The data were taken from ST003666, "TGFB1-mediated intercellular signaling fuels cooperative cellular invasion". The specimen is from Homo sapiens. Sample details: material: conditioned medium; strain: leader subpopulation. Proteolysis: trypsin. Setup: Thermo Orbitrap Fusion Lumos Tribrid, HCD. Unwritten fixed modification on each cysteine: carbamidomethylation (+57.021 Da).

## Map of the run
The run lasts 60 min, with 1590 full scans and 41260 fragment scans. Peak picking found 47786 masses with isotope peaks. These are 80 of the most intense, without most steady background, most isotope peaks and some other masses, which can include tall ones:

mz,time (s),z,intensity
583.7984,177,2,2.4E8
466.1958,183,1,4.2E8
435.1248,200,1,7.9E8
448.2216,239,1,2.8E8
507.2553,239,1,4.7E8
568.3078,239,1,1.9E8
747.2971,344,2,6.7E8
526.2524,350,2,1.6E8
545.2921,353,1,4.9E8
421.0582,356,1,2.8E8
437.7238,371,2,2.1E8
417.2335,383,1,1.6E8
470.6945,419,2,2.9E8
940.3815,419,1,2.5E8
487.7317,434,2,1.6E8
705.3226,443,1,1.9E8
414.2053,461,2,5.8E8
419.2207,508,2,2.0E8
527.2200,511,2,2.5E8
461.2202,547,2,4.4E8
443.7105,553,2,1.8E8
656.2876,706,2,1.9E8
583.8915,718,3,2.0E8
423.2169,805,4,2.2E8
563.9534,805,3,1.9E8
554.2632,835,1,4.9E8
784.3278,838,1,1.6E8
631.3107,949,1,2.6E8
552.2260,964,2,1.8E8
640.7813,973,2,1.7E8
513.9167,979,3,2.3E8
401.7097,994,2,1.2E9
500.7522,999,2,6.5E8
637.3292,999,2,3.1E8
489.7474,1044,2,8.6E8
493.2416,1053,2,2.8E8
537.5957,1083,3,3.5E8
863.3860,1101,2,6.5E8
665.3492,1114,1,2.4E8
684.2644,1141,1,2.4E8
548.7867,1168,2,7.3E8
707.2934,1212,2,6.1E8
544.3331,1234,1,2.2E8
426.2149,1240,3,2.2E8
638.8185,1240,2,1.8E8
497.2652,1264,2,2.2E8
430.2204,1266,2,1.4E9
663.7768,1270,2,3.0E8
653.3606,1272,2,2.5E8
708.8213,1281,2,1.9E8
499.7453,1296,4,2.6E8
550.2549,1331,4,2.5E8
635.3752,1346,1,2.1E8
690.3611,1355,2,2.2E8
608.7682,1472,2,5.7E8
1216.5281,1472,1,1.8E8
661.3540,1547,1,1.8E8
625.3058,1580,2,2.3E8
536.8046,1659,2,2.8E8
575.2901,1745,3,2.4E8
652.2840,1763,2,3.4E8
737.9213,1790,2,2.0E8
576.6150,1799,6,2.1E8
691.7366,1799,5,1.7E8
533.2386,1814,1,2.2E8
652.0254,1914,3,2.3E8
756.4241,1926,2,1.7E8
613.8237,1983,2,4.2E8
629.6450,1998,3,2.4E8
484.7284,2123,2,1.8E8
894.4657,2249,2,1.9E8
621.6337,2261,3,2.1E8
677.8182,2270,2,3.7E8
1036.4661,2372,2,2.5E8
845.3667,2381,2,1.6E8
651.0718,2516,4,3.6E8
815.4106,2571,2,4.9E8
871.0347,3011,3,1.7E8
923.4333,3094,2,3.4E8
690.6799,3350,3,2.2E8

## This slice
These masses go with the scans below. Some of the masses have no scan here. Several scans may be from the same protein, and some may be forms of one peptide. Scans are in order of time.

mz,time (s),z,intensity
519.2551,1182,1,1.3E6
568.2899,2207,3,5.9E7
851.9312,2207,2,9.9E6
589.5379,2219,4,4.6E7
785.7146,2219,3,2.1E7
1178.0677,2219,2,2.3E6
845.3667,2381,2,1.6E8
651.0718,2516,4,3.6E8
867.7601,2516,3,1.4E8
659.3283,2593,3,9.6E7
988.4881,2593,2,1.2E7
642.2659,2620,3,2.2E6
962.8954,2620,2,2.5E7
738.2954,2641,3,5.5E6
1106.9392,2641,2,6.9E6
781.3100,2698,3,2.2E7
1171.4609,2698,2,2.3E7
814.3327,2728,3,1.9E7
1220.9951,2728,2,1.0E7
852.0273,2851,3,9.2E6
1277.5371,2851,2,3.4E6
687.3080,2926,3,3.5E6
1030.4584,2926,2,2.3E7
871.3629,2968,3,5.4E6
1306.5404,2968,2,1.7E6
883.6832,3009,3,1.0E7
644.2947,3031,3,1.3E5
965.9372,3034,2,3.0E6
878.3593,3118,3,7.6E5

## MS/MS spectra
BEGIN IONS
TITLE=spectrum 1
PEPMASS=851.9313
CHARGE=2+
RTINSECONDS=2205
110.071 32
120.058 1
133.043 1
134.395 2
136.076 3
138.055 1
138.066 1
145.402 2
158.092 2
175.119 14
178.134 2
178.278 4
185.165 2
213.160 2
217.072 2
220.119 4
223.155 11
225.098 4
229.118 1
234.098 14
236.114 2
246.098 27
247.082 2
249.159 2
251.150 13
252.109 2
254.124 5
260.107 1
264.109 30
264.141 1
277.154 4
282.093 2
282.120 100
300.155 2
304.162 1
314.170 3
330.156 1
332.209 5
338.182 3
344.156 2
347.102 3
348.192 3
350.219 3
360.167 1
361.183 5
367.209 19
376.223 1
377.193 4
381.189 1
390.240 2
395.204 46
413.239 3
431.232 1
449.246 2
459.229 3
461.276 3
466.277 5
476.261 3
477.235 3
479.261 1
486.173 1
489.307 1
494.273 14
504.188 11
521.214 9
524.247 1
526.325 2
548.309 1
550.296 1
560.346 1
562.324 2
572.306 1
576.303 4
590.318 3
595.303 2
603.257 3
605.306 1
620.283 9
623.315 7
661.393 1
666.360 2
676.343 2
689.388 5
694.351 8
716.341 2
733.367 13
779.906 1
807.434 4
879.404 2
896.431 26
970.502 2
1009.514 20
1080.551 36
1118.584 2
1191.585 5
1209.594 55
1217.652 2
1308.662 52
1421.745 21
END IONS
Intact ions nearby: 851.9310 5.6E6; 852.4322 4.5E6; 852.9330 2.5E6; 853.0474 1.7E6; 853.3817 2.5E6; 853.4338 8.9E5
Ranked matches:
1. GSHLVEALYLVCGER: near certain
From: Insulin (INS, P01308) (or a close relative)
Interpreted peaks: 282.120 b_3, 1209.594 y_10, 1308.662 y_11, 395.204 b_4, 1080.551 y_9, 110.071 Imm-H, 264.109 b_3-18, 896.431 y_7, 1421.745 y_12, 1009.514 y_8, 367.209 a_4, 175.119 y_1, 494.273 b_5, 733.367 y_6, 251.150 HL internal, 504.188 y_4-17, 223.155 HL-28 internal, 620.283 y_5, 521.214 y_4, 694.351 b_7, 623.315 b_6, 466.277 a_5, 361.183 y_3, 1191.585 y_10-18, 254.124 a_3, 377.193 b_4-18, 277.154 LY internal, 807.434 b_8, 225.098 SH internal, 603.257 y_5-17, 477.235 EALY internal, 348.192 ALY internal, 347.102 CGE internal, 413.239 LVEA internal, 136.076 Imm-Y, 314.170 EAL internal, 476.261 b_5-18, 461.276 ALYL internal, 350.219 HLV internal, 338.182 SHL internal, 300.155 VEA internal, 249.159 LY-28 internal, 716.341 y_6-17, 970.502 b_9, 390.240 LYL internal, 666.360 a_7, 344.156 y_3-17, 185.165 LV-28 internal, 879.404 y_7-17, 158.092 y_1-17, 213.160 LV internal, 676.343 b_7-18, 605.306 y_10^2, 376.223 YLV internal, 479.261 HLVE internal, 779.906 y_13^2, 260.107 VC internal, 304.162 y_2, 133.043 Imm-C(cam), 489.307 LYLV internal, 229.118 VE internal

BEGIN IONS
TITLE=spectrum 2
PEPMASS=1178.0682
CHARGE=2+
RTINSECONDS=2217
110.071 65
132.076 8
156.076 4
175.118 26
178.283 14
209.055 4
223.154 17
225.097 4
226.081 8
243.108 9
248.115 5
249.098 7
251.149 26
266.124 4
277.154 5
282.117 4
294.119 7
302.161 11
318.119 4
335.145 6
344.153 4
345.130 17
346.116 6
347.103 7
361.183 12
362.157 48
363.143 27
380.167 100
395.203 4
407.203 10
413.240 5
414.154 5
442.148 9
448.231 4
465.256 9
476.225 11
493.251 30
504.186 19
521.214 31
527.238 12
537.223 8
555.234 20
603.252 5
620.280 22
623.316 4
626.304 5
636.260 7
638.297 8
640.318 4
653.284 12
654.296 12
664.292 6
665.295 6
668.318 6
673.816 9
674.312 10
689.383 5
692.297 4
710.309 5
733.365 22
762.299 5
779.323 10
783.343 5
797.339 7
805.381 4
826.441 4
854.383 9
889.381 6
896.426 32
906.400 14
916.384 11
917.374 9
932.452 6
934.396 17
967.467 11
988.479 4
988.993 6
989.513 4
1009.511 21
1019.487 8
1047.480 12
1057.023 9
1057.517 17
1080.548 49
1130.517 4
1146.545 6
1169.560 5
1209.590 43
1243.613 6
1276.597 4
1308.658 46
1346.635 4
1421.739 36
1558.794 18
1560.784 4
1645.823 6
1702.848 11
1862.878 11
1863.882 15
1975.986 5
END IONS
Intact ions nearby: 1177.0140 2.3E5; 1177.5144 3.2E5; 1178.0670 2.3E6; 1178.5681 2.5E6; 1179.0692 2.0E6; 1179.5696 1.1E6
Against scan 1, the neutral mass is about 652.27 Da heavier. Recurring here: scan 1's y_5, y_6, y_7, y_8, y_9, y_10, y_11 and y_12. Moved by the same mass: that scan's b_3 to 934.396 (b_8 here), b_4 to 1047.480 (b_9 here), b_5 to 1146.545 (b_10 here), b_7 to 1346.635 (b_12 here).
Ranked matches:
1. NQHLCGSHLVEALYLVCGER: near certain
From: Insulin (INS, P01308) (or a close relative)
Interpreted peaks: 380.167 b_3, 110.071 Imm-H, 1080.548 y_9, 362.157 b_3-18, 1308.658 y_11, 1209.590 y_10, 1421.739 y_12, 896.426 y_7, 521.214 y_4, 493.251 b_4, 363.143 b_3-17, 175.118 y_1, 251.149 HL internal, 620.280 y_5, 733.365 y_6, 1009.511 y_8, 504.186 y_4-17, 1558.794 y_13, 223.154 HL-28 internal, 1057.517 y_18^2 M+1, 934.396 b_8, 1863.882 y_16 M+1, 906.400 a_8, 361.183 y_3, 653.284 b_5, 1047.480 b_9, 1862.878 y_16, 476.225 b_4-17, 1702.848 y_15, 916.384 b_8-18, 674.312 b_12^2 M+1, 779.323 b_7-18, 442.148 CGSH internal, 465.256 a_4, 673.816 b_12^2, 917.374 b_8-17, 243.108 b_2, 1057.023 y_18^2, 638.297 b_11^2, 1019.487 a_9, 226.081 b_2-17, 797.339 b_7, 636.260 b_5-17, 347.103 CGE internal, 665.295 b_12-17^2, 1645.823 y_14, 1146.545 b_10, 603.252 y_5-17, 710.309 b_6, 1169.560 precursor-17^2, 1975.986 y_17, 413.240 LVEA internal, 277.154 LY internal, 395.203 GSHL internal, 282.117 GSH internal, 988.479 y_17^2, 225.097 b_2-18, 266.124 QH internal, 692.297 b_6-18, 344.153 y_3-17, 1346.635 b_12

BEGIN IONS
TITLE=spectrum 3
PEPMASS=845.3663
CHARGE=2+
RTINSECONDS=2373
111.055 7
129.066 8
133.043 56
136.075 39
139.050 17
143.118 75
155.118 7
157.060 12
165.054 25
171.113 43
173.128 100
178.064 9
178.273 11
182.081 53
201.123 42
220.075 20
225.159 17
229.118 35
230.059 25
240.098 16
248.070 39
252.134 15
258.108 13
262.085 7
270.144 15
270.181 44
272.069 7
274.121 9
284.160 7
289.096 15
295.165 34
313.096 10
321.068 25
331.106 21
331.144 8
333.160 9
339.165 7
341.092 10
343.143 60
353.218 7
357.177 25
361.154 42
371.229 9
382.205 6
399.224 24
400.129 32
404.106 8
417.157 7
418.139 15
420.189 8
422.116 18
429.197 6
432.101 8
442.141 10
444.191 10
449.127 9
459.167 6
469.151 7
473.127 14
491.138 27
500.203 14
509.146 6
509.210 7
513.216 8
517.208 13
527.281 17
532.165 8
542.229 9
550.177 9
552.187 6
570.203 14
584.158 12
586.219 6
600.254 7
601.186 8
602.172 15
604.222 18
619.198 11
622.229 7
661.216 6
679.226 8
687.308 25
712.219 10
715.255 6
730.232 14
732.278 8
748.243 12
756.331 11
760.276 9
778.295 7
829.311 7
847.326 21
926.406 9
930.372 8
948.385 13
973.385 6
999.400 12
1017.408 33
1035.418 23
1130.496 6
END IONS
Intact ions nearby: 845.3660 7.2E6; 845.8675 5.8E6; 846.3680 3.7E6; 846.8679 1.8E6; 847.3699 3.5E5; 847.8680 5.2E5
Ranked matches:
1. GIVEQCCTSICSLY: near certain
From: Insulin (INS, P01308)
Interpreted peaks: 143.118 a_2, 343.143 SIC-18 internal, 133.043 Imm-C(cam), 182.081 y_1, 270.181 b_3, 171.113 b_2, 361.154 SIC internal, 136.075 Imm-Y, 295.165 y_2, 1017.408 b_9-18, 400.129 EQC-18 internal, 357.177 VEQ internal, 687.308 b_6, 399.224 b_4, 1035.418 b_9, 422.116 CCT internal, 527.281 b_5, 418.139 EQC internal, 517.208 VEQC internal, 948.385 b_8, 542.229 y_4, 449.127 QCC internal, 371.229 a_4, 550.177 QCCT internal, 404.106 CCT-18 internal, 930.372 b_8-18, 339.165 VEQ-18 internal, 509.146 CCTS internal, 1130.496 b_10-18

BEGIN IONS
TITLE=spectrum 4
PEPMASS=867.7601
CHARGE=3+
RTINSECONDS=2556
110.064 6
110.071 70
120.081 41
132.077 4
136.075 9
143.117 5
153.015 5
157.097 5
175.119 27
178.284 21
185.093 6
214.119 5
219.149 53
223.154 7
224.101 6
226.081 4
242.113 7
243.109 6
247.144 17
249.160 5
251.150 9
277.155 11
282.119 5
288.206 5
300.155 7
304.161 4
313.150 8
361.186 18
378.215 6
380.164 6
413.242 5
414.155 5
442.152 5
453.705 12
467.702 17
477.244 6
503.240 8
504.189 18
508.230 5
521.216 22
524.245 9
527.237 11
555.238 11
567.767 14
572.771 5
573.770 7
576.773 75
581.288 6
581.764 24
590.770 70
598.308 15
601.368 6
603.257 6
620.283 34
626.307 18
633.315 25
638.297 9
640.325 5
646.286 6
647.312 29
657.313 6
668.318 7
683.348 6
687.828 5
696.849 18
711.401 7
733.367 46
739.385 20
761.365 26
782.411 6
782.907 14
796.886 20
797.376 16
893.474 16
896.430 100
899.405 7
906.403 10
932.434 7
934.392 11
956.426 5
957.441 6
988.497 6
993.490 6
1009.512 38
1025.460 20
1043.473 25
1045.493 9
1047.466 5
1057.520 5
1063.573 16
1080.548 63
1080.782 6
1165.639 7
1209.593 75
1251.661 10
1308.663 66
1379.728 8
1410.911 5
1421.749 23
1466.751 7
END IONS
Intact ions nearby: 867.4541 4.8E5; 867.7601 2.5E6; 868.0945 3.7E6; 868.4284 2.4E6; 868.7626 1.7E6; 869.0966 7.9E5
Relative to scan 2, this peptide measures about 246.14 Da heavier. Shared peaks include scan 2's y_6, y_7, y_8, y_9, y_10, y_11, y_12 and y_17^2. Moved by the same mass, divided by the ion's charge: that scan's b_3 to 626.307 (b_5 here), b_4 to 739.385 (b_6 here), b_7 to 1043.473 (b_9 here), b_11^2 to 761.365 (b_13^2 here), b_12^2 to 796.886 (b_14^2 here).
Ranked matches:
1. FVNQHLCGSHLVEALYLVCGER: near certain
From: Insulin (INS, P01308) (or a close relative)
Interpreted peaks: 896.430 y_7, 1209.593 y_10, 590.770 b_10^2, 110.071 Imm-H, 1308.663 y_11, 1080.548 y_9, 219.149 a_2, 733.367 y_6, 120.081 Imm-F, 1009.512 y_8, 620.283 y_5, 647.312 b_11^2, 175.119 y_1, 761.365 b_13^2, 1043.473 b_9, 581.764 b_10-18^2, 1421.749 y_12, 521.216 y_4, 1025.460 b_9-18, 739.385 b_6, 796.886 b_14^2, 504.189 y_4-17, 626.307 b_5, 696.849 b_12^2, 361.186 b_3, 247.144 b_2, 598.308 a_5, 277.155 LY internal, 136.075 Imm-Y, 251.150 HL internal, 300.155 VEA internal, 223.154 HL-28 internal, 243.109 NQ internal, 603.257 y_5-17, 988.497 y_17^2, 249.160 LY-28 internal, 413.242 LVEA internal, 282.119 GSH internal, 214.119 VN internal, 442.152 CGSH internal, 304.161 y_2

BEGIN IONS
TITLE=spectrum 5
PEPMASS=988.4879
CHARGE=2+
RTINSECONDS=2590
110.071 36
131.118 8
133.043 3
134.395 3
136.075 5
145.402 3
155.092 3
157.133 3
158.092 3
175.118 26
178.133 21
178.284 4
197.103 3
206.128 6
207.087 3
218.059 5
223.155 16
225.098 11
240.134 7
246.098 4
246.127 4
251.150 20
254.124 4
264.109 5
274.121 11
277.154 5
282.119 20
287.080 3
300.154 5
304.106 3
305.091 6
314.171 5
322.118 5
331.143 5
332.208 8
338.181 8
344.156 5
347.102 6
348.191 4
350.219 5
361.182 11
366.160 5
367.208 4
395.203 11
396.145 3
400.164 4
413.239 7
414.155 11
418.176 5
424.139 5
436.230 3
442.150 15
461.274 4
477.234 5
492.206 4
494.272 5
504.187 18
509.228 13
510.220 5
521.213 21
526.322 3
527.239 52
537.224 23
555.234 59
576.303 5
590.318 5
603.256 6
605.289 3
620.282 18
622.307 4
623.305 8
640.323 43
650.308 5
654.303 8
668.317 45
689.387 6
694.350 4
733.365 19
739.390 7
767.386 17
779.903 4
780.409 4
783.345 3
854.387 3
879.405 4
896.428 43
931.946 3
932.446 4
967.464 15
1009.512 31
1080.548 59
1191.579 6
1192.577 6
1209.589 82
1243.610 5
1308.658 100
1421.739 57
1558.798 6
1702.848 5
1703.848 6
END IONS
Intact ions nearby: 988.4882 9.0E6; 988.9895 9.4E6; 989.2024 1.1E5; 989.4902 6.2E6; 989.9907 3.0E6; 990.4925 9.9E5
Relative to scan 1, this peptide measures about 273.11 Da heavier. The peaks in common include scan 1's y_4, y_5, y_6, y_8, y_10, y_11, y_12 and y_13^2. Moved by the same mass: that scan's b_3 to 555.234 (b_5 here), b_4 to 668.317 (b_6 here), b_5 to 767.386 (b_7 here), b_6 to 896.428 (b_8 here), b_7 to 967.464 (b_9 here).
Ranked matches:
1. LCGSHLVEALYLVCGER: near certain
From: Insulin (INS, P01308) (or a close relative)
Interpreted peaks: 1308.658 y_11, 1209.589 y_10, 1080.548 b_10, 555.234 b_5, 1421.739 y_12, 527.239 a_5, 668.317 b_6, 896.428 b_8, 640.323 a_6, 110.071 Imm-H, 1009.512 y_8, 175.118 y_1, 537.224 b_5-18, 521.213 y_4, 251.150 HL internal, 282.119 GSH internal, 733.365 y_6, 504.187 y_4-17, 620.282 y_5, 767.386 b_7, 223.155 HL-28 internal, 442.150 CGSH internal, 967.464 b_9, 274.121 b_2, 361.182 y_3, 395.203 GSHL internal, 225.098 SH internal, 338.181 SHL internal, 739.390 a_7, 413.239 LVEA internal, 1558.798 y_13, 603.256 y_5-17, 305.091 CGS internal, 347.102 CGE internal, 1192.577 y_10-18 M+1, 1191.579 y_10-18, 1703.848 y_15 M+1, 277.154 LY internal, 331.143 b_3, 136.075 Imm-Y, 477.234 EALY internal, 418.176 b_4, 650.308 b_6-18, 264.109 GSH-18 internal, 314.171 EAL internal, 300.154 VEA internal, 1702.848 y_15, 350.219 HLV internal, 1243.610 b_11, 344.156 y_3-17, 218.059 CG internal, 932.446 y_16^2 M+1, 400.164 b_4-18, 246.127 a_2, 780.409 y_13^2 M+1, 622.307 b_11^2, 348.191 ALY internal, 779.903 y_13^2, 879.405 y_7-17, 461.274 ALYL internal, 158.092 y_1-17, 197.103 SH-28 internal, 287.080 CGS-18 internal, 207.087 SH-18 internal, 133.043 Imm-C(cam), 931.946 y_16^2

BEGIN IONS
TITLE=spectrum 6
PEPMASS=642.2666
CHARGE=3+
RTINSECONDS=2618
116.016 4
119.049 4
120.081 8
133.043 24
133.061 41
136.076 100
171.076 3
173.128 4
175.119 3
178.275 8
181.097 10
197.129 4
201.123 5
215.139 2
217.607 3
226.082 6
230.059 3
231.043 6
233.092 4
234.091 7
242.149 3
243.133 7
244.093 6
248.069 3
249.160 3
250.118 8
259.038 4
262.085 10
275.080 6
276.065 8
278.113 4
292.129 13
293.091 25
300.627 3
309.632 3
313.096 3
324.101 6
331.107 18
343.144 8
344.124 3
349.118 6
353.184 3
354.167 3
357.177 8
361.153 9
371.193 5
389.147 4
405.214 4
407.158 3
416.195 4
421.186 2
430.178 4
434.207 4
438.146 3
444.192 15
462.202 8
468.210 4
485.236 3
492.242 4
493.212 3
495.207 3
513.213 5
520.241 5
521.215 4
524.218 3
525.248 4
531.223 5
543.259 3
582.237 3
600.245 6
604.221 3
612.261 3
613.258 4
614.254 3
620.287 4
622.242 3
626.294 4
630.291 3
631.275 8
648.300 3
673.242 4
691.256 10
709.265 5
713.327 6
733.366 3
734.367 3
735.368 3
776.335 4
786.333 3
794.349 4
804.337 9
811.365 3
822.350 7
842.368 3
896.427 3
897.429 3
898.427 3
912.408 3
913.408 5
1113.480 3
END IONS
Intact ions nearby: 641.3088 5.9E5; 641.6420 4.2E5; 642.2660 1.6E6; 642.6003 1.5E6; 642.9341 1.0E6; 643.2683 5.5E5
Ranked matches:
1. CTSICSLYQLENYCN: near certain
From: Insulin (INS, P01308)
Interpreted peaks: 136.076 Imm-Y, 133.061 y_1, 293.091 y_2, 133.043 a_1, 331.107 b_3-18, 444.192 b_4-18, 292.129 YQ internal, 262.085 b_2, 691.256 b_6-18, 361.153 SIC internal, 804.337 b_7-18, 357.177 LEN internal, 343.144 SIC-18 internal, 250.118 NY-28 internal, 276.065 y_2-17, 462.202 b_4, 822.350 b_7, 234.091 a_2, 243.133 LE internal, 226.082 EN-18 internal, 324.101 YC internal, 244.093 EN internal, 349.118 b_3, 275.080 y_2-18, 371.193 QLE internal, 520.241 LENY internal, 709.265 b_6, 201.123 SI internal, 389.147 ENY-18 internal, 278.113 NY internal, 405.214 LYQ internal, 492.242 SLYQ internal, 434.207 a_4, 173.128 SI-28 internal, 794.349 a_7, 524.218 CSLY internal, 438.146 y_3-18, 230.059 CS-18 internal, 407.158 ENY internal, 485.236 QLEN internal, 248.069 CS internal, 242.149 QL internal, 604.221 b_5-18, 1113.480 b_9, 353.184 QLE-18 internal, 215.139 LE-28 internal

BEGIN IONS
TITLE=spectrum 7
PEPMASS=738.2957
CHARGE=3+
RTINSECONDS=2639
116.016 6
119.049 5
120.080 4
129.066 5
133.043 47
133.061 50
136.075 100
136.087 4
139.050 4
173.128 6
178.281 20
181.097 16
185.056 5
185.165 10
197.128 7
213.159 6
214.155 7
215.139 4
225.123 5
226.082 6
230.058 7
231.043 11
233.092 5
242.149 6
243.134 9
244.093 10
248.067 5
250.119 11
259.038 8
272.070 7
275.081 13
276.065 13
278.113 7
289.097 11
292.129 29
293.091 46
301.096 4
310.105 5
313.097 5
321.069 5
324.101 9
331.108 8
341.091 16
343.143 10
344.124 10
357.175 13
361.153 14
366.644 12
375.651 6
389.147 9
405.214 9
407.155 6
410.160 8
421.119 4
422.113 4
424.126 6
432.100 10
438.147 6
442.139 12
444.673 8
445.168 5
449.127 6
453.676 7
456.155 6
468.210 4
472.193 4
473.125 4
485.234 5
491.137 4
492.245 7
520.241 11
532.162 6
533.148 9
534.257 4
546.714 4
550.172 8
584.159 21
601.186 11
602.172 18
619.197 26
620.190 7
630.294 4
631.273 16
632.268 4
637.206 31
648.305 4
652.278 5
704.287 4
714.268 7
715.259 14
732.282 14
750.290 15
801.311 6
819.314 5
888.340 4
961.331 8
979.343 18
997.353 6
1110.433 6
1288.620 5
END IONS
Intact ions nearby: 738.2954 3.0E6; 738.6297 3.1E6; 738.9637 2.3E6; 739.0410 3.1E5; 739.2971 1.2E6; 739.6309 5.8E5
Against scan 6, the neutral mass is about 288.09 Da heavier. The peaks in common include scan 6's y_1 and y_2. Moved by the same mass: that scan's b_2 to 550.172 (b_4 here), b_3 to 637.206 (b_5 here), b_4 to 750.290 (b_6 here), b_6 to 997.353 (b_8 here), b_7 to 1110.433 (b_9 here).
Ranked matches:
1. QCCTSICSLYQLENYCN: near certain
From: Insulin (INS, P01308)
Interpreted peaks: 136.075 Imm-Y, 133.061 y_1, 133.043 Imm-C(cam), 293.091 y_2, 637.206 b_5, 619.197 b_5-18, 979.343 b_8-18, 750.290 b_6, 361.153 SIC internal, 276.065 y_2-17, 275.081 y_2-18, 357.175 LEN internal, 289.097 b_2, 520.241 LENY internal, 432.100 b_3-17, 343.143 SIC-18 internal, 405.214 LYQ internal, 389.147 ENY-18 internal, 533.148 b_4-17, 550.172 b_4, 272.070 b_2-17, 492.245 SLYQ internal, 449.127 b_3, 407.155 ENY internal, 997.353 b_8, 532.162 b_4-18, 438.147 y_3-18, 456.155 y_3, 1110.433 b_9, 485.234 QLEN internal, 422.113 CCT internal, 534.257 YQLE internal

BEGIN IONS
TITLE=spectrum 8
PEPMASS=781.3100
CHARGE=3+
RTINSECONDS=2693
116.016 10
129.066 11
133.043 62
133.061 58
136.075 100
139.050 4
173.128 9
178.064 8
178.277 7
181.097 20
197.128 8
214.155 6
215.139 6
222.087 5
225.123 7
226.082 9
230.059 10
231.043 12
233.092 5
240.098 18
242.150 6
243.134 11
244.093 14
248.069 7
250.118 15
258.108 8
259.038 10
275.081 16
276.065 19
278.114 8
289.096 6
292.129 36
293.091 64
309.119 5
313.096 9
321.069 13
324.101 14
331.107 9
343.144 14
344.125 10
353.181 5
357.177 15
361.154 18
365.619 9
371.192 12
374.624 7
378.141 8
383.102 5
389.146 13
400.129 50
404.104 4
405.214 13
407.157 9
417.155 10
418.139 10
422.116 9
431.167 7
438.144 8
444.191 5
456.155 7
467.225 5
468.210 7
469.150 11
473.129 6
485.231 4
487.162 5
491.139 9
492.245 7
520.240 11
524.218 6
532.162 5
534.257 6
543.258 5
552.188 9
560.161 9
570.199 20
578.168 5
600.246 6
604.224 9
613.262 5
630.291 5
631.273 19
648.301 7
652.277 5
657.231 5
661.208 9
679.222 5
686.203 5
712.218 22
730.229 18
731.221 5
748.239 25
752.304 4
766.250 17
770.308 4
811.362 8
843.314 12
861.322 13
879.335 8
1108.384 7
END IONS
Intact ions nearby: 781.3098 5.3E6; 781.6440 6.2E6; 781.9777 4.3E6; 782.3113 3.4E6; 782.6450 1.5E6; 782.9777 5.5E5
Against scan 7, this peptide measures about 129.04 Da heavier. Shared peaks include that scan's y_1, y_2 and y_3. Moved by the same mass: scan 7's b_2 to 418.139 (b_3 here), b_3 to 578.168 (b_4 here), b_4 to 679.222 (b_5 here), b_5 to 766.250 (b_6 here), b_6 to 879.335 (b_7 here).
Ranked matches:
1. EQCCTSICSLYQLENYCN: near certain
From: Insulin (INS, P01308)
Interpreted peaks: 136.075 Imm-Y, 293.091 y_2, 133.043 Imm-C(cam), 133.061 y_1, 400.129 b_3-18, 748.239 b_6-18, 570.199 y_4, 276.065 y_2-17, 361.154 SIC internal, 240.098 b_2-18, 766.250 b_6, 275.081 y_2-18, 357.177 LEN internal, 343.144 SIC-18 internal, 405.214 LYQ internal, 389.146 ENY-18 internal, 861.322 b_7-18, 371.192 QLE internal, 520.240 LENY internal, 418.139 b_3, 552.188 y_4-18, 422.116 CCT internal, 661.208 b_5-18, 407.157 ENY internal, 560.161 b_4-18, 258.108 b_2, 879.335 b_7, 438.144 y_3-18, 1108.384 b_9-18, 456.155 y_3, 492.245 SLYQ internal, 534.257 YQLE internal, 524.218 CSLY internal, 679.222 b_5, 578.168 b_4, 353.181 QLE-18 internal, 404.104 CCT-18 internal

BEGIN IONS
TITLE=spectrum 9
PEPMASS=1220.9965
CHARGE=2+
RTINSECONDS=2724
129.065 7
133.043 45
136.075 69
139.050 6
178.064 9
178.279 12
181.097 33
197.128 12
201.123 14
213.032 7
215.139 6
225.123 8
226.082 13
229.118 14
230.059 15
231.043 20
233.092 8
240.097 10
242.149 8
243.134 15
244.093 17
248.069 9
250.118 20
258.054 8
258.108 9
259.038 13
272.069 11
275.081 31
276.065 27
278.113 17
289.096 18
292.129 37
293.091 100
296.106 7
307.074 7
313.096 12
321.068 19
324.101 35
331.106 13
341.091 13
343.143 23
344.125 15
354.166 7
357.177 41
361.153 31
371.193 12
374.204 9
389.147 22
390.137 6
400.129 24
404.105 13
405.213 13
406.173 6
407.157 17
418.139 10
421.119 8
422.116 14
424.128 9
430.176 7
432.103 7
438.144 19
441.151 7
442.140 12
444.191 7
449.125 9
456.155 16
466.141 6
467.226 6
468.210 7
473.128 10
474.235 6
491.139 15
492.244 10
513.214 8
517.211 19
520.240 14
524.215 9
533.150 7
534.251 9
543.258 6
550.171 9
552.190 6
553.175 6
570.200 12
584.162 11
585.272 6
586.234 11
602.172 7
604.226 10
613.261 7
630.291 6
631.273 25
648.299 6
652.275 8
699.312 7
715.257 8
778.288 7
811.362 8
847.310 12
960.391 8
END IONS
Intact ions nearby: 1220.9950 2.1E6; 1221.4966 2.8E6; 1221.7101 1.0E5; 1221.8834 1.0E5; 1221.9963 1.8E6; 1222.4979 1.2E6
Compared with scan 8, the neutral mass is about 99.07 Da heavier. Shared peaks include that scan's y_2, y_3 and y_4. Moved by the same mass: scan 8's b_2 to 357.177 (b_3 here), b_3 to 517.211 (b_4 here), b_5 to 778.288 (b_6 here).
Ranked matches:
1. VEQCCTSICSLYQLENYCN: very likely
From: Insulin (INS, P01308)
Interpreted peaks: 293.091 y_2, 136.075 Imm-Y, 133.043 Imm-C(cam), 357.177 b_3, 275.081 y_2-18, 361.153 SIC internal, 276.065 y_2-17, 400.129 EQC-18 internal, 343.143 SIC-18 internal, 389.147 ENY-18 internal, 438.144 y_3-18, 517.211 b_4, 407.157 ENY internal, 456.155 y_3, 201.123 a_2, 520.240 LENY internal, 422.116 CCT internal, 229.118 b_2, 405.213 LYQ internal, 404.105 CCT-18 internal, 570.200 y_4, 847.310 b_7-18, 371.193 QLE internal, 418.139 EQC internal, 492.244 SLYQ internal, 524.215 CSLY internal, 449.125 QCC internal, 550.171 QCCT internal, 960.391 b_8-18, 778.288 b_6, 552.190 y_4-18, 553.175 y_4-17, 474.235 ICSL internal

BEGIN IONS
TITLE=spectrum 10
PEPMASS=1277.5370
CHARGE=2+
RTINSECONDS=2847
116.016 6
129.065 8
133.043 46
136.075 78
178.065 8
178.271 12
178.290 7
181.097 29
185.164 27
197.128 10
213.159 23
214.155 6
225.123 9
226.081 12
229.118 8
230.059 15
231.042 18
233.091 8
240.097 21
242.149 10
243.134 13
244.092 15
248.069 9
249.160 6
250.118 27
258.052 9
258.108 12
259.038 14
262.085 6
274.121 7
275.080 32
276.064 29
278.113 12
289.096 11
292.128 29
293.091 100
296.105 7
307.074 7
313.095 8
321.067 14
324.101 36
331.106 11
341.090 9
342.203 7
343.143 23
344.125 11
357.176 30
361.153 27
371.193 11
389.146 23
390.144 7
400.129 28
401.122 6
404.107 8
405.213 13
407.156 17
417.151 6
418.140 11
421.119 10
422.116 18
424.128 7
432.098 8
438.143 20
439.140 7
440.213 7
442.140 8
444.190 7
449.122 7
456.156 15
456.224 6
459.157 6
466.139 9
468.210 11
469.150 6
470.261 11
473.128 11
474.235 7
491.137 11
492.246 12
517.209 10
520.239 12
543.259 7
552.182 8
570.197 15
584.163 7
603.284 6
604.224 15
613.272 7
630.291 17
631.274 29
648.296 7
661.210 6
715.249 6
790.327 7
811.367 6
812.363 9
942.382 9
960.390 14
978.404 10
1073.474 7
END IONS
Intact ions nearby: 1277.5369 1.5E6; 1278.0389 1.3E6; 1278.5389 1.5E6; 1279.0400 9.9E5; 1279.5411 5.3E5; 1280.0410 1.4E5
Compared with scan 9, the neutral mass is about 113.08 Da heavier. Recurring here: that scan's y_2, y_3 and y_4. Moved by the same mass: scan 9's b_2 to 342.203 (b_3 here), b_3 to 470.261 (b_4 here), b_4 to 630.291 (b_5 here).
Ranked matches:
1. IVEQCCTSICSLYQLENYCN: very likely
From: Insulin (INS, P01308)
Interpreted peaks: 293.091 y_2, 136.075 Imm-Y, 133.043 Imm-C(cam), 275.080 y_2-18, 357.176 VEQ internal, 276.064 y_2-17, 400.129 EQC-18 internal, 361.153 SIC internal, 185.164 a_2, 213.159 b_2, 389.146 ENY-18 internal, 343.143 SIC-18 internal, 438.143 y_3-18, 422.116 CCT internal, 630.291 b_5, 407.156 ENY internal, 570.197 y_4, 456.156 y_3, 960.390 b_8-18, 405.213 LYQ internal, 520.239 LENY internal, 492.246 SLYQ internal, 371.193 QLE internal, 470.261 b_4, 418.140 EQC internal, 517.209 VEQC internal, 978.404 b_8, 404.107 CCT-18 internal, 474.235 ICSL internal, 613.272 b_5-17, 1073.474 b_9-18, 790.327 b_6, 342.203 b_3

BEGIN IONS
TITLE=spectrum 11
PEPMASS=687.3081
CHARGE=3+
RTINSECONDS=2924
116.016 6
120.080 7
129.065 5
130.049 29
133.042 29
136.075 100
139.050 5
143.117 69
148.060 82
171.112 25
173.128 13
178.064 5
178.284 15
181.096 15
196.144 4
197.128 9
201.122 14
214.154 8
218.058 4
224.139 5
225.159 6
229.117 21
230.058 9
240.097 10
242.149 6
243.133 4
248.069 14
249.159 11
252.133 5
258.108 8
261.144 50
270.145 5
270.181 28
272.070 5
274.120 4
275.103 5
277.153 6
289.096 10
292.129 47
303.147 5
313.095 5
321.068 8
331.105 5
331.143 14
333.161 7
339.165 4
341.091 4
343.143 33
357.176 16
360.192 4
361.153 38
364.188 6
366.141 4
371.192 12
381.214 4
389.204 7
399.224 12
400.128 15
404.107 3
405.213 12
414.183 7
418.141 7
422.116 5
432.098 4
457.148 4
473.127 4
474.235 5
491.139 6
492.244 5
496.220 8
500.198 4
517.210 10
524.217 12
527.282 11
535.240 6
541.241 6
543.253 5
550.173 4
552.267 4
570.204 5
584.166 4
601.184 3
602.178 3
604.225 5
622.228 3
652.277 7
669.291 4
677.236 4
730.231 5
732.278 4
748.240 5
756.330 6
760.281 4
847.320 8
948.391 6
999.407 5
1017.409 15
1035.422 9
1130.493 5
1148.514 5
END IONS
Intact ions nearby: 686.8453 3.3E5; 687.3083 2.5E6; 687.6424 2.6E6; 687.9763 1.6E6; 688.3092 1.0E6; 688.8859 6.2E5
Against scan 3, this peptide measures about 370.18 Da heavier. Recurring here: scan 3's b_2, b_3, b_4, b_5, b_8 and b_9. Moved by the same mass: that scan's y_1 to 552.267 (y_4 here).
Ranked matches:
1. GIVEQCCTSICSLYQLE: near certain
From: Insulin (INS, P01308)
Interpreted peaks: 136.075 Imm-Y, 148.060 y_1, 143.117 a_2, 261.144 y_2, 292.129 YQ internal, 361.153 SIC internal, 343.143 SIC-18 internal, 130.049 y_1-18, 133.042 Imm-C(cam), 270.181 b_3, 171.112 b_2, 229.117 VE internal, 357.176 VEQ internal, 1017.409 b_9-18, 400.128 EQC-18 internal, 201.122 SI internal, 248.069 CS internal, 173.128 SI-28 internal, 371.192 y_3-18, 405.213 LYQ internal, 399.224 b_4, 524.217 CSLY internal, 249.159 LY-28 internal, 527.282 b_5, 289.096 QC internal, 240.097 EQ-18 internal, 517.210 VEQC internal, 230.058 CS-18 internal, 1035.422 b_9, 321.068 CC internal, 258.108 EQ internal, 214.154 QL-28 internal, 418.141 EQC internal, 389.204 y_3, 242.149 QL internal, 948.391 b_8, 535.240 y_4-17, 277.153 LY internal, 364.188 SLY internal, 1130.493 b_10-18, 474.235 ICSL internal, 422.116 CCT internal, 492.244 SLYQ internal, 1148.514 b_10, 274.120 IC internal, 243.133 y_2-18, 552.267 y_4, 339.165 VEQ-18 internal, 381.214 b_4-18, 550.173 QCCT internal, 404.107 CCT-18 internal

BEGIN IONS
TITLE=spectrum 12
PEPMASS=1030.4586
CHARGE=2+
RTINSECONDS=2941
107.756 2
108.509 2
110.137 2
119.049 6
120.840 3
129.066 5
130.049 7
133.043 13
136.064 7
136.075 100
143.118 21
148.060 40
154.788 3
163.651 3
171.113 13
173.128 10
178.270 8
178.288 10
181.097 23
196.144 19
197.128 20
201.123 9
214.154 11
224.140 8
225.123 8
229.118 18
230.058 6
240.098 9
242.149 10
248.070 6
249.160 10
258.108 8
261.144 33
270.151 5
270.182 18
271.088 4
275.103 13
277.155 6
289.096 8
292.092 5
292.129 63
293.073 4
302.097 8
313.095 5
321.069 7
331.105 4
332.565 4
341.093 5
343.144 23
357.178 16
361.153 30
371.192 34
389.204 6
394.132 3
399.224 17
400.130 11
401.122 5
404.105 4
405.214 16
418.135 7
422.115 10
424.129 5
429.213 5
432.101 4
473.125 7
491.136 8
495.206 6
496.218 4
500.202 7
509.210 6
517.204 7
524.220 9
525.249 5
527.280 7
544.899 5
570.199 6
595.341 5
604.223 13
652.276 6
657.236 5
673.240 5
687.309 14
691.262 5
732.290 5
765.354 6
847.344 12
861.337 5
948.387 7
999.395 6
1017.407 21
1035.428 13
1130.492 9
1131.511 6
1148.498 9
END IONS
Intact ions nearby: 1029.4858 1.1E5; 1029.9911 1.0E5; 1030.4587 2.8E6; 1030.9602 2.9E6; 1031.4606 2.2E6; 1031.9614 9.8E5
Same neutral mass as scan 11, at another charge and at about the same time. Shared peaks include scan 11's b_4, b_5, b_8, b_9, b_10, y_1, y_2 and y_3.
Ranked matches:
1. GIVEQCCTSICSLYQLE: near certain
From: Insulin (INS, P01308)
Interpreted peaks: 136.075 Imm-Y, 148.060 y_1, 371.192 y_3-18, 261.144 y_2, 361.153 SIC internal, 343.144 SIC-18 internal, 143.118 a_2, 1017.407 b_9-18, 270.182 b_3, 399.224 b_4, 405.214 LYQ internal, 357.178 VEQ internal, 687.309 b_6, 171.113 b_2, 133.043 Imm-C(cam), 1035.428 b_9, 847.344 b_7, 422.115 CCT internal, 1130.492 b_10-18, 1148.498 b_10, 524.220 CSLY internal, 948.387 b_8, 527.280 b_5, 130.049 y_1-18, 517.204 VEQC internal, 389.204 y_3, 404.105 CCT-18 internal

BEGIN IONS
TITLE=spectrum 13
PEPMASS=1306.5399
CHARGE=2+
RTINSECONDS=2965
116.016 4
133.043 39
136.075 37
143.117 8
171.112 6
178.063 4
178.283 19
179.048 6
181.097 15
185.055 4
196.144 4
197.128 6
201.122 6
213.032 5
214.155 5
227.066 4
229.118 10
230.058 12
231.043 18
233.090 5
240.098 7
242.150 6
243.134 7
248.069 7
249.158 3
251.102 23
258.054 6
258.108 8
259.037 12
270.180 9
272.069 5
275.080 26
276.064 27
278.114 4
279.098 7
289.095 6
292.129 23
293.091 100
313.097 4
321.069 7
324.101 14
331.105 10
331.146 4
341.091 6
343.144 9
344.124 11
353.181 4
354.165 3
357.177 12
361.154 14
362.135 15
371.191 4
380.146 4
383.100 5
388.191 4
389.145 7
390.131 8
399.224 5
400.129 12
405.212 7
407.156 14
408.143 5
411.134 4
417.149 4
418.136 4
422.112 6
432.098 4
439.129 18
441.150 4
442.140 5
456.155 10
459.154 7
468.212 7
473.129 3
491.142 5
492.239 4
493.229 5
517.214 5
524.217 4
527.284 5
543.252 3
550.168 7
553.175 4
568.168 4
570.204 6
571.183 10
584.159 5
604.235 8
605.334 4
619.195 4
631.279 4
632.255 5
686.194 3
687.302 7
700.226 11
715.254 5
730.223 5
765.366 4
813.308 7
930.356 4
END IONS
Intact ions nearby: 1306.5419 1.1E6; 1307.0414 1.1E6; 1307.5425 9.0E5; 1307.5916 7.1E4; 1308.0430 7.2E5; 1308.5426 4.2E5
Relative to scan 12, the neutral mass is about 552.16 Da heavier. Shared peaks include scan 12's b_2, b_3, b_4, b_5 and b_6. Moved by the same mass: scan 12's y_1 to 700.226 (y_5 here), y_2 to 813.308 (y_6 here).
Ranked matches:
1. GIVEQCCTSICSLYQLEN(+0.98)YCN: near certain
From: Insulin (INS, P01308)
Interpreted peaks: 293.091 y_2, 133.043 Imm-C(cam), 136.075 Imm-Y, 276.064 y_2-17, 275.080 y_2-18, 439.129 y_3-17, 361.154 SIC internal, 400.129 EQC-18 internal, 357.177 VEQ internal, 700.226 y_5, 456.155 y_3, 571.183 y_4, 343.144 SIC-18 internal, 270.180 b_3, 390.131 EN(+0.98)Y-18 internal, 143.117 a_2, 813.308 y_6, 405.212 LYQ internal, 687.302 b_6, 171.112 b_2, 527.284 b_5, 399.224 b_4, 408.143 EN(+0.98)Y internal, 353.181 QLE-18 internal, 568.168 EN(+0.98)YC internal, 524.217 CSLY internal, 371.191 QLE internal, 553.175 y_4-18, 418.136 EQC internal

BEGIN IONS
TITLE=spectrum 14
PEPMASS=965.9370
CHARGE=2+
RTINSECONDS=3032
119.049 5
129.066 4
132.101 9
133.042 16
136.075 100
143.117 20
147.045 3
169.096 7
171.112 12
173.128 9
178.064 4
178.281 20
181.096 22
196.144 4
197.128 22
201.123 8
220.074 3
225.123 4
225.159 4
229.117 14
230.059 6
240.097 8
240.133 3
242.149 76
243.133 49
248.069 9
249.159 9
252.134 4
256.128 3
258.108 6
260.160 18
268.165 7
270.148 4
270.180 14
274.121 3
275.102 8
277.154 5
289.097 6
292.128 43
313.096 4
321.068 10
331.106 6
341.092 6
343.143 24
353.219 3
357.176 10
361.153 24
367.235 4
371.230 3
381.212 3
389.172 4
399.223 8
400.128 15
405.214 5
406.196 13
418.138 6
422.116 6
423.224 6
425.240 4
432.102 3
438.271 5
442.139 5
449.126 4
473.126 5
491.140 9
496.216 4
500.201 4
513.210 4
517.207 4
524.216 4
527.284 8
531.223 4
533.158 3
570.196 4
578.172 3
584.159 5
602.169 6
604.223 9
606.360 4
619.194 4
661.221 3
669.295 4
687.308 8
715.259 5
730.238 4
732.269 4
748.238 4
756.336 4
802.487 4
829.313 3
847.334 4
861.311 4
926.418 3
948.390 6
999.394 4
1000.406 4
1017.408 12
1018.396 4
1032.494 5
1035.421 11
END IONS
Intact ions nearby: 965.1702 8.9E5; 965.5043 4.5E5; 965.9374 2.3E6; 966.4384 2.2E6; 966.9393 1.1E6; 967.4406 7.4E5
Against scan 11, the neutral mass is about 129.04 Da lighter. Recurring here: that scan's b_2, b_3, b_4, b_5, b_8 and b_9. Moved by the same mass: scan 11's y_2 to 132.101 (y_1 here), y_3 to 260.160 (y_2 here), y_4 to 423.224 (y_3 here).
Ranked matches:
1. GIVEQCCTSICSLYQL: near certain
From: Insulin (INS, P01308)
Interpreted peaks: 136.075 Imm-Y, 242.149 y_2-18, 243.133 y_2-17, 343.143 SIC-18 internal, 361.153 SIC internal, 143.117 a_2, 260.160 y_2, 133.042 Imm-C(cam), 400.128 EQC-18 internal, 270.180 b_3, 406.196 y_3-17, 1017.408 b_9-18, 171.112 b_2, 1035.421 b_9, 357.176 VEQ internal, 132.101 y_1, 399.223 b_4, 527.284 b_5, 687.308 b_6, 422.116 CCT internal, 423.224 y_3, 948.390 b_8, 418.138 EQC internal, 405.214 y_3-18, 524.216 CSLY internal, 449.126 QCC internal, 517.207 VEQC internal, 1018.396 b_9-17, 669.295 b_6-18, 847.334 b_7, 381.212 b_4-18, 371.230 a_4, 578.172 EQCC internal

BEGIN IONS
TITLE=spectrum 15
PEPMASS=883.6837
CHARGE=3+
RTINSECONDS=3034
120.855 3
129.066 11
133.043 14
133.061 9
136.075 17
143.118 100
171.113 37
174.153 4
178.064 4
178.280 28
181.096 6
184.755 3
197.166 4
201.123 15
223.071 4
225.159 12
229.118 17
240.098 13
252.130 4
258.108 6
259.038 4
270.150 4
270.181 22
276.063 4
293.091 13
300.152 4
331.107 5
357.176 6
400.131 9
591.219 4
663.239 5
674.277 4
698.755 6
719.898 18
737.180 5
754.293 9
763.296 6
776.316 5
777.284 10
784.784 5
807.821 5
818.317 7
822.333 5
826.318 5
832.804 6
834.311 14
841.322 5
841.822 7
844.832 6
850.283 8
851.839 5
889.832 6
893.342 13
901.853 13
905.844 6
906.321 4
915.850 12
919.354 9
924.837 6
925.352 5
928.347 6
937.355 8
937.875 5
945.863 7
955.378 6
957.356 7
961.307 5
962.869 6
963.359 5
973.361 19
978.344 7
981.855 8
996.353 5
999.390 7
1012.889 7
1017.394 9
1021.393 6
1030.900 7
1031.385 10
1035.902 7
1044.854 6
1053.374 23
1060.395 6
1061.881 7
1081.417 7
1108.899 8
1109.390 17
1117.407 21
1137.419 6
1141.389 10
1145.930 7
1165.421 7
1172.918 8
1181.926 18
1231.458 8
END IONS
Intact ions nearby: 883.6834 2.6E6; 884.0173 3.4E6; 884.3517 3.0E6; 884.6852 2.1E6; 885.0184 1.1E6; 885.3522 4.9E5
Ranked matches:
1. GIVEQCCTSICSLYQLENYCN + a calcium ion in place of two protons (+37.947 Da) (site open): toss-up
From: Insulin (INS, P01308), if the peptide is right
Interpreted peaks: 143.118 a_2, 171.113 b_2, 270.181 b_3, 136.075 Imm-Y, 133.043 Imm-C(cam), 293.091 y_2, 1141.389 y_8, 133.061 y_1, 850.283 y_6, 978.344 y_7, 357.176 VEQ internal, 961.307 y_7-17, 737.180 y_5, 276.063 y_2-17

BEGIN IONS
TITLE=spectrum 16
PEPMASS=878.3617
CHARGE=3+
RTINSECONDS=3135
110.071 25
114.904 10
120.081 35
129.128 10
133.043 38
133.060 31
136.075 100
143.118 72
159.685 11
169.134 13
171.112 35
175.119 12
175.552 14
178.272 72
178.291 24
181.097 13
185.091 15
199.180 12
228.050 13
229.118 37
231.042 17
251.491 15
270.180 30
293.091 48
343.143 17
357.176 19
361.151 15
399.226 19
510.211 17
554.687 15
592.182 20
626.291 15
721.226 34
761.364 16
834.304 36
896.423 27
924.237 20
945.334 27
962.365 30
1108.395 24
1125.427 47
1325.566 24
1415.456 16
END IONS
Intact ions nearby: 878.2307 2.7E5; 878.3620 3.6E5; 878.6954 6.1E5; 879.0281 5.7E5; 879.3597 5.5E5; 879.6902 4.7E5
Against scan 13, this peptide measures about 21.00 Da heavier. Recurring here: scan 13's b_2, b_3, b_4 and y_2. Moved by the same mass: scan 13's y_5 to 721.226, y_6 to 834.304.
Ranked matches:
1. GIVEQCCTSICSLYQLENYCN + a sodium ion in place of a proton (+21.982 Da) (site open): very likely
From: Insulin (INS, P01308)
Interpreted peaks: 136.075 Imm-Y, 143.118 a_2, 293.091 y_2, 1125.427 y_8, 133.043 Imm-C(cam), 229.118 VE internal, 834.304 y_6, 171.112 b_2, 721.226 y_5, 133.060 y_1, 962.365 y_7, 270.180 b_3, 945.334 y_7-17, 1108.395 y_8-17, 399.226 b_4, 357.176 VEQ internal, 343.143 SIC-18 internal, 361.151 SIC internal

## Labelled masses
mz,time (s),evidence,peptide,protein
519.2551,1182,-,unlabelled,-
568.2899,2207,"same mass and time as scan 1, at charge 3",GSHLVEALYLVCGER,INS (or a close relative)
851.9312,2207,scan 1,GSHLVEALYLVCGER,INS (or a close relative)
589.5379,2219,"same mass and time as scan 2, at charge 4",NQHLCGSHLVEALYLVCGER,INS (or a close relative)
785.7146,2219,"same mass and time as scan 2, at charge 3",NQHLCGSHLVEALYLVCGER,INS (or a close relative)
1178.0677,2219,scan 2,NQHLCGSHLVEALYLVCGER,INS (or a close relative)
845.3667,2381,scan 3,GIVEQCCTSICSLY,INS
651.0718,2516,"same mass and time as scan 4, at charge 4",FVNQHLCGSHLVEALYLVCGER,INS (or a close relative)
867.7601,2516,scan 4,FVNQHLCGSHLVEALYLVCGER,INS (or a close relative)
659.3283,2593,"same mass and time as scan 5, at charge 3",LCGSHLVEALYLVCGER,INS (or a close relative)
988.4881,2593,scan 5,LCGSHLVEALYLVCGER,INS (or a close relative)
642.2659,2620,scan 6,CTSICSLYQLENYCN,INS
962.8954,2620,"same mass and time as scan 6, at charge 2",CTSICSLYQLENYCN,INS
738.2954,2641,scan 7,QCCTSICSLYQLENYCN,INS
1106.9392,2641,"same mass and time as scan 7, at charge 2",QCCTSICSLYQLENYCN,INS
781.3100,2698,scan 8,EQCCTSICSLYQLENYCN,INS
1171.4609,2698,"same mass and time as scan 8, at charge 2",EQCCTSICSLYQLENYCN,INS
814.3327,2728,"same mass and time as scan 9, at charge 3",VEQCCTSICSLYQLENYCN,INS
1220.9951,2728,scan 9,VEQCCTSICSLYQLENYCN,INS
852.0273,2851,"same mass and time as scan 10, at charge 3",IVEQCCTSICSLYQLENYCN,INS
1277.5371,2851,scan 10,IVEQCCTSICSLYQLENYCN,INS
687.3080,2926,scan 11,GIVEQCCTSICSLYQLE,INS
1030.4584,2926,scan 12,GIVEQCCTSICSLYQLE,INS
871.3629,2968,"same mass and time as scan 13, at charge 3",GIVEQCCTSICSLYQLEN(+0.98)YCN,INS
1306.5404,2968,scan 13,GIVEQCCTSICSLYQLEN(+0.98)YCN,INS
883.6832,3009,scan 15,"GIVEQCCTSICSLYQLENYCN plus a calcium ion in place of two protons (+37.947 Da), site not determined (only a guess)","INS, if the peptide is right"
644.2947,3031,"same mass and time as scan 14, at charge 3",GIVEQCCTSICSLYQL,INS
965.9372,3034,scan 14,GIVEQCCTSICSLYQL,INS
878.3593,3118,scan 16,GIVEQCCTSICSLYQLENYCN with a sodium ion in place of a proton (+21.982 Da); the site is not settled,INS

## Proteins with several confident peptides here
- Scans 1, 2, 3, 4, 5, 6, 7, 8, 9, 10, 11, 12, 13, 14 and 16: 13 peptides of Insulin (INS, P01308). These scans cover residues 25-46 and 90-110 of its 110 residues. 4 of the peptides could also come from a close relative. Scan 15 may belong here too.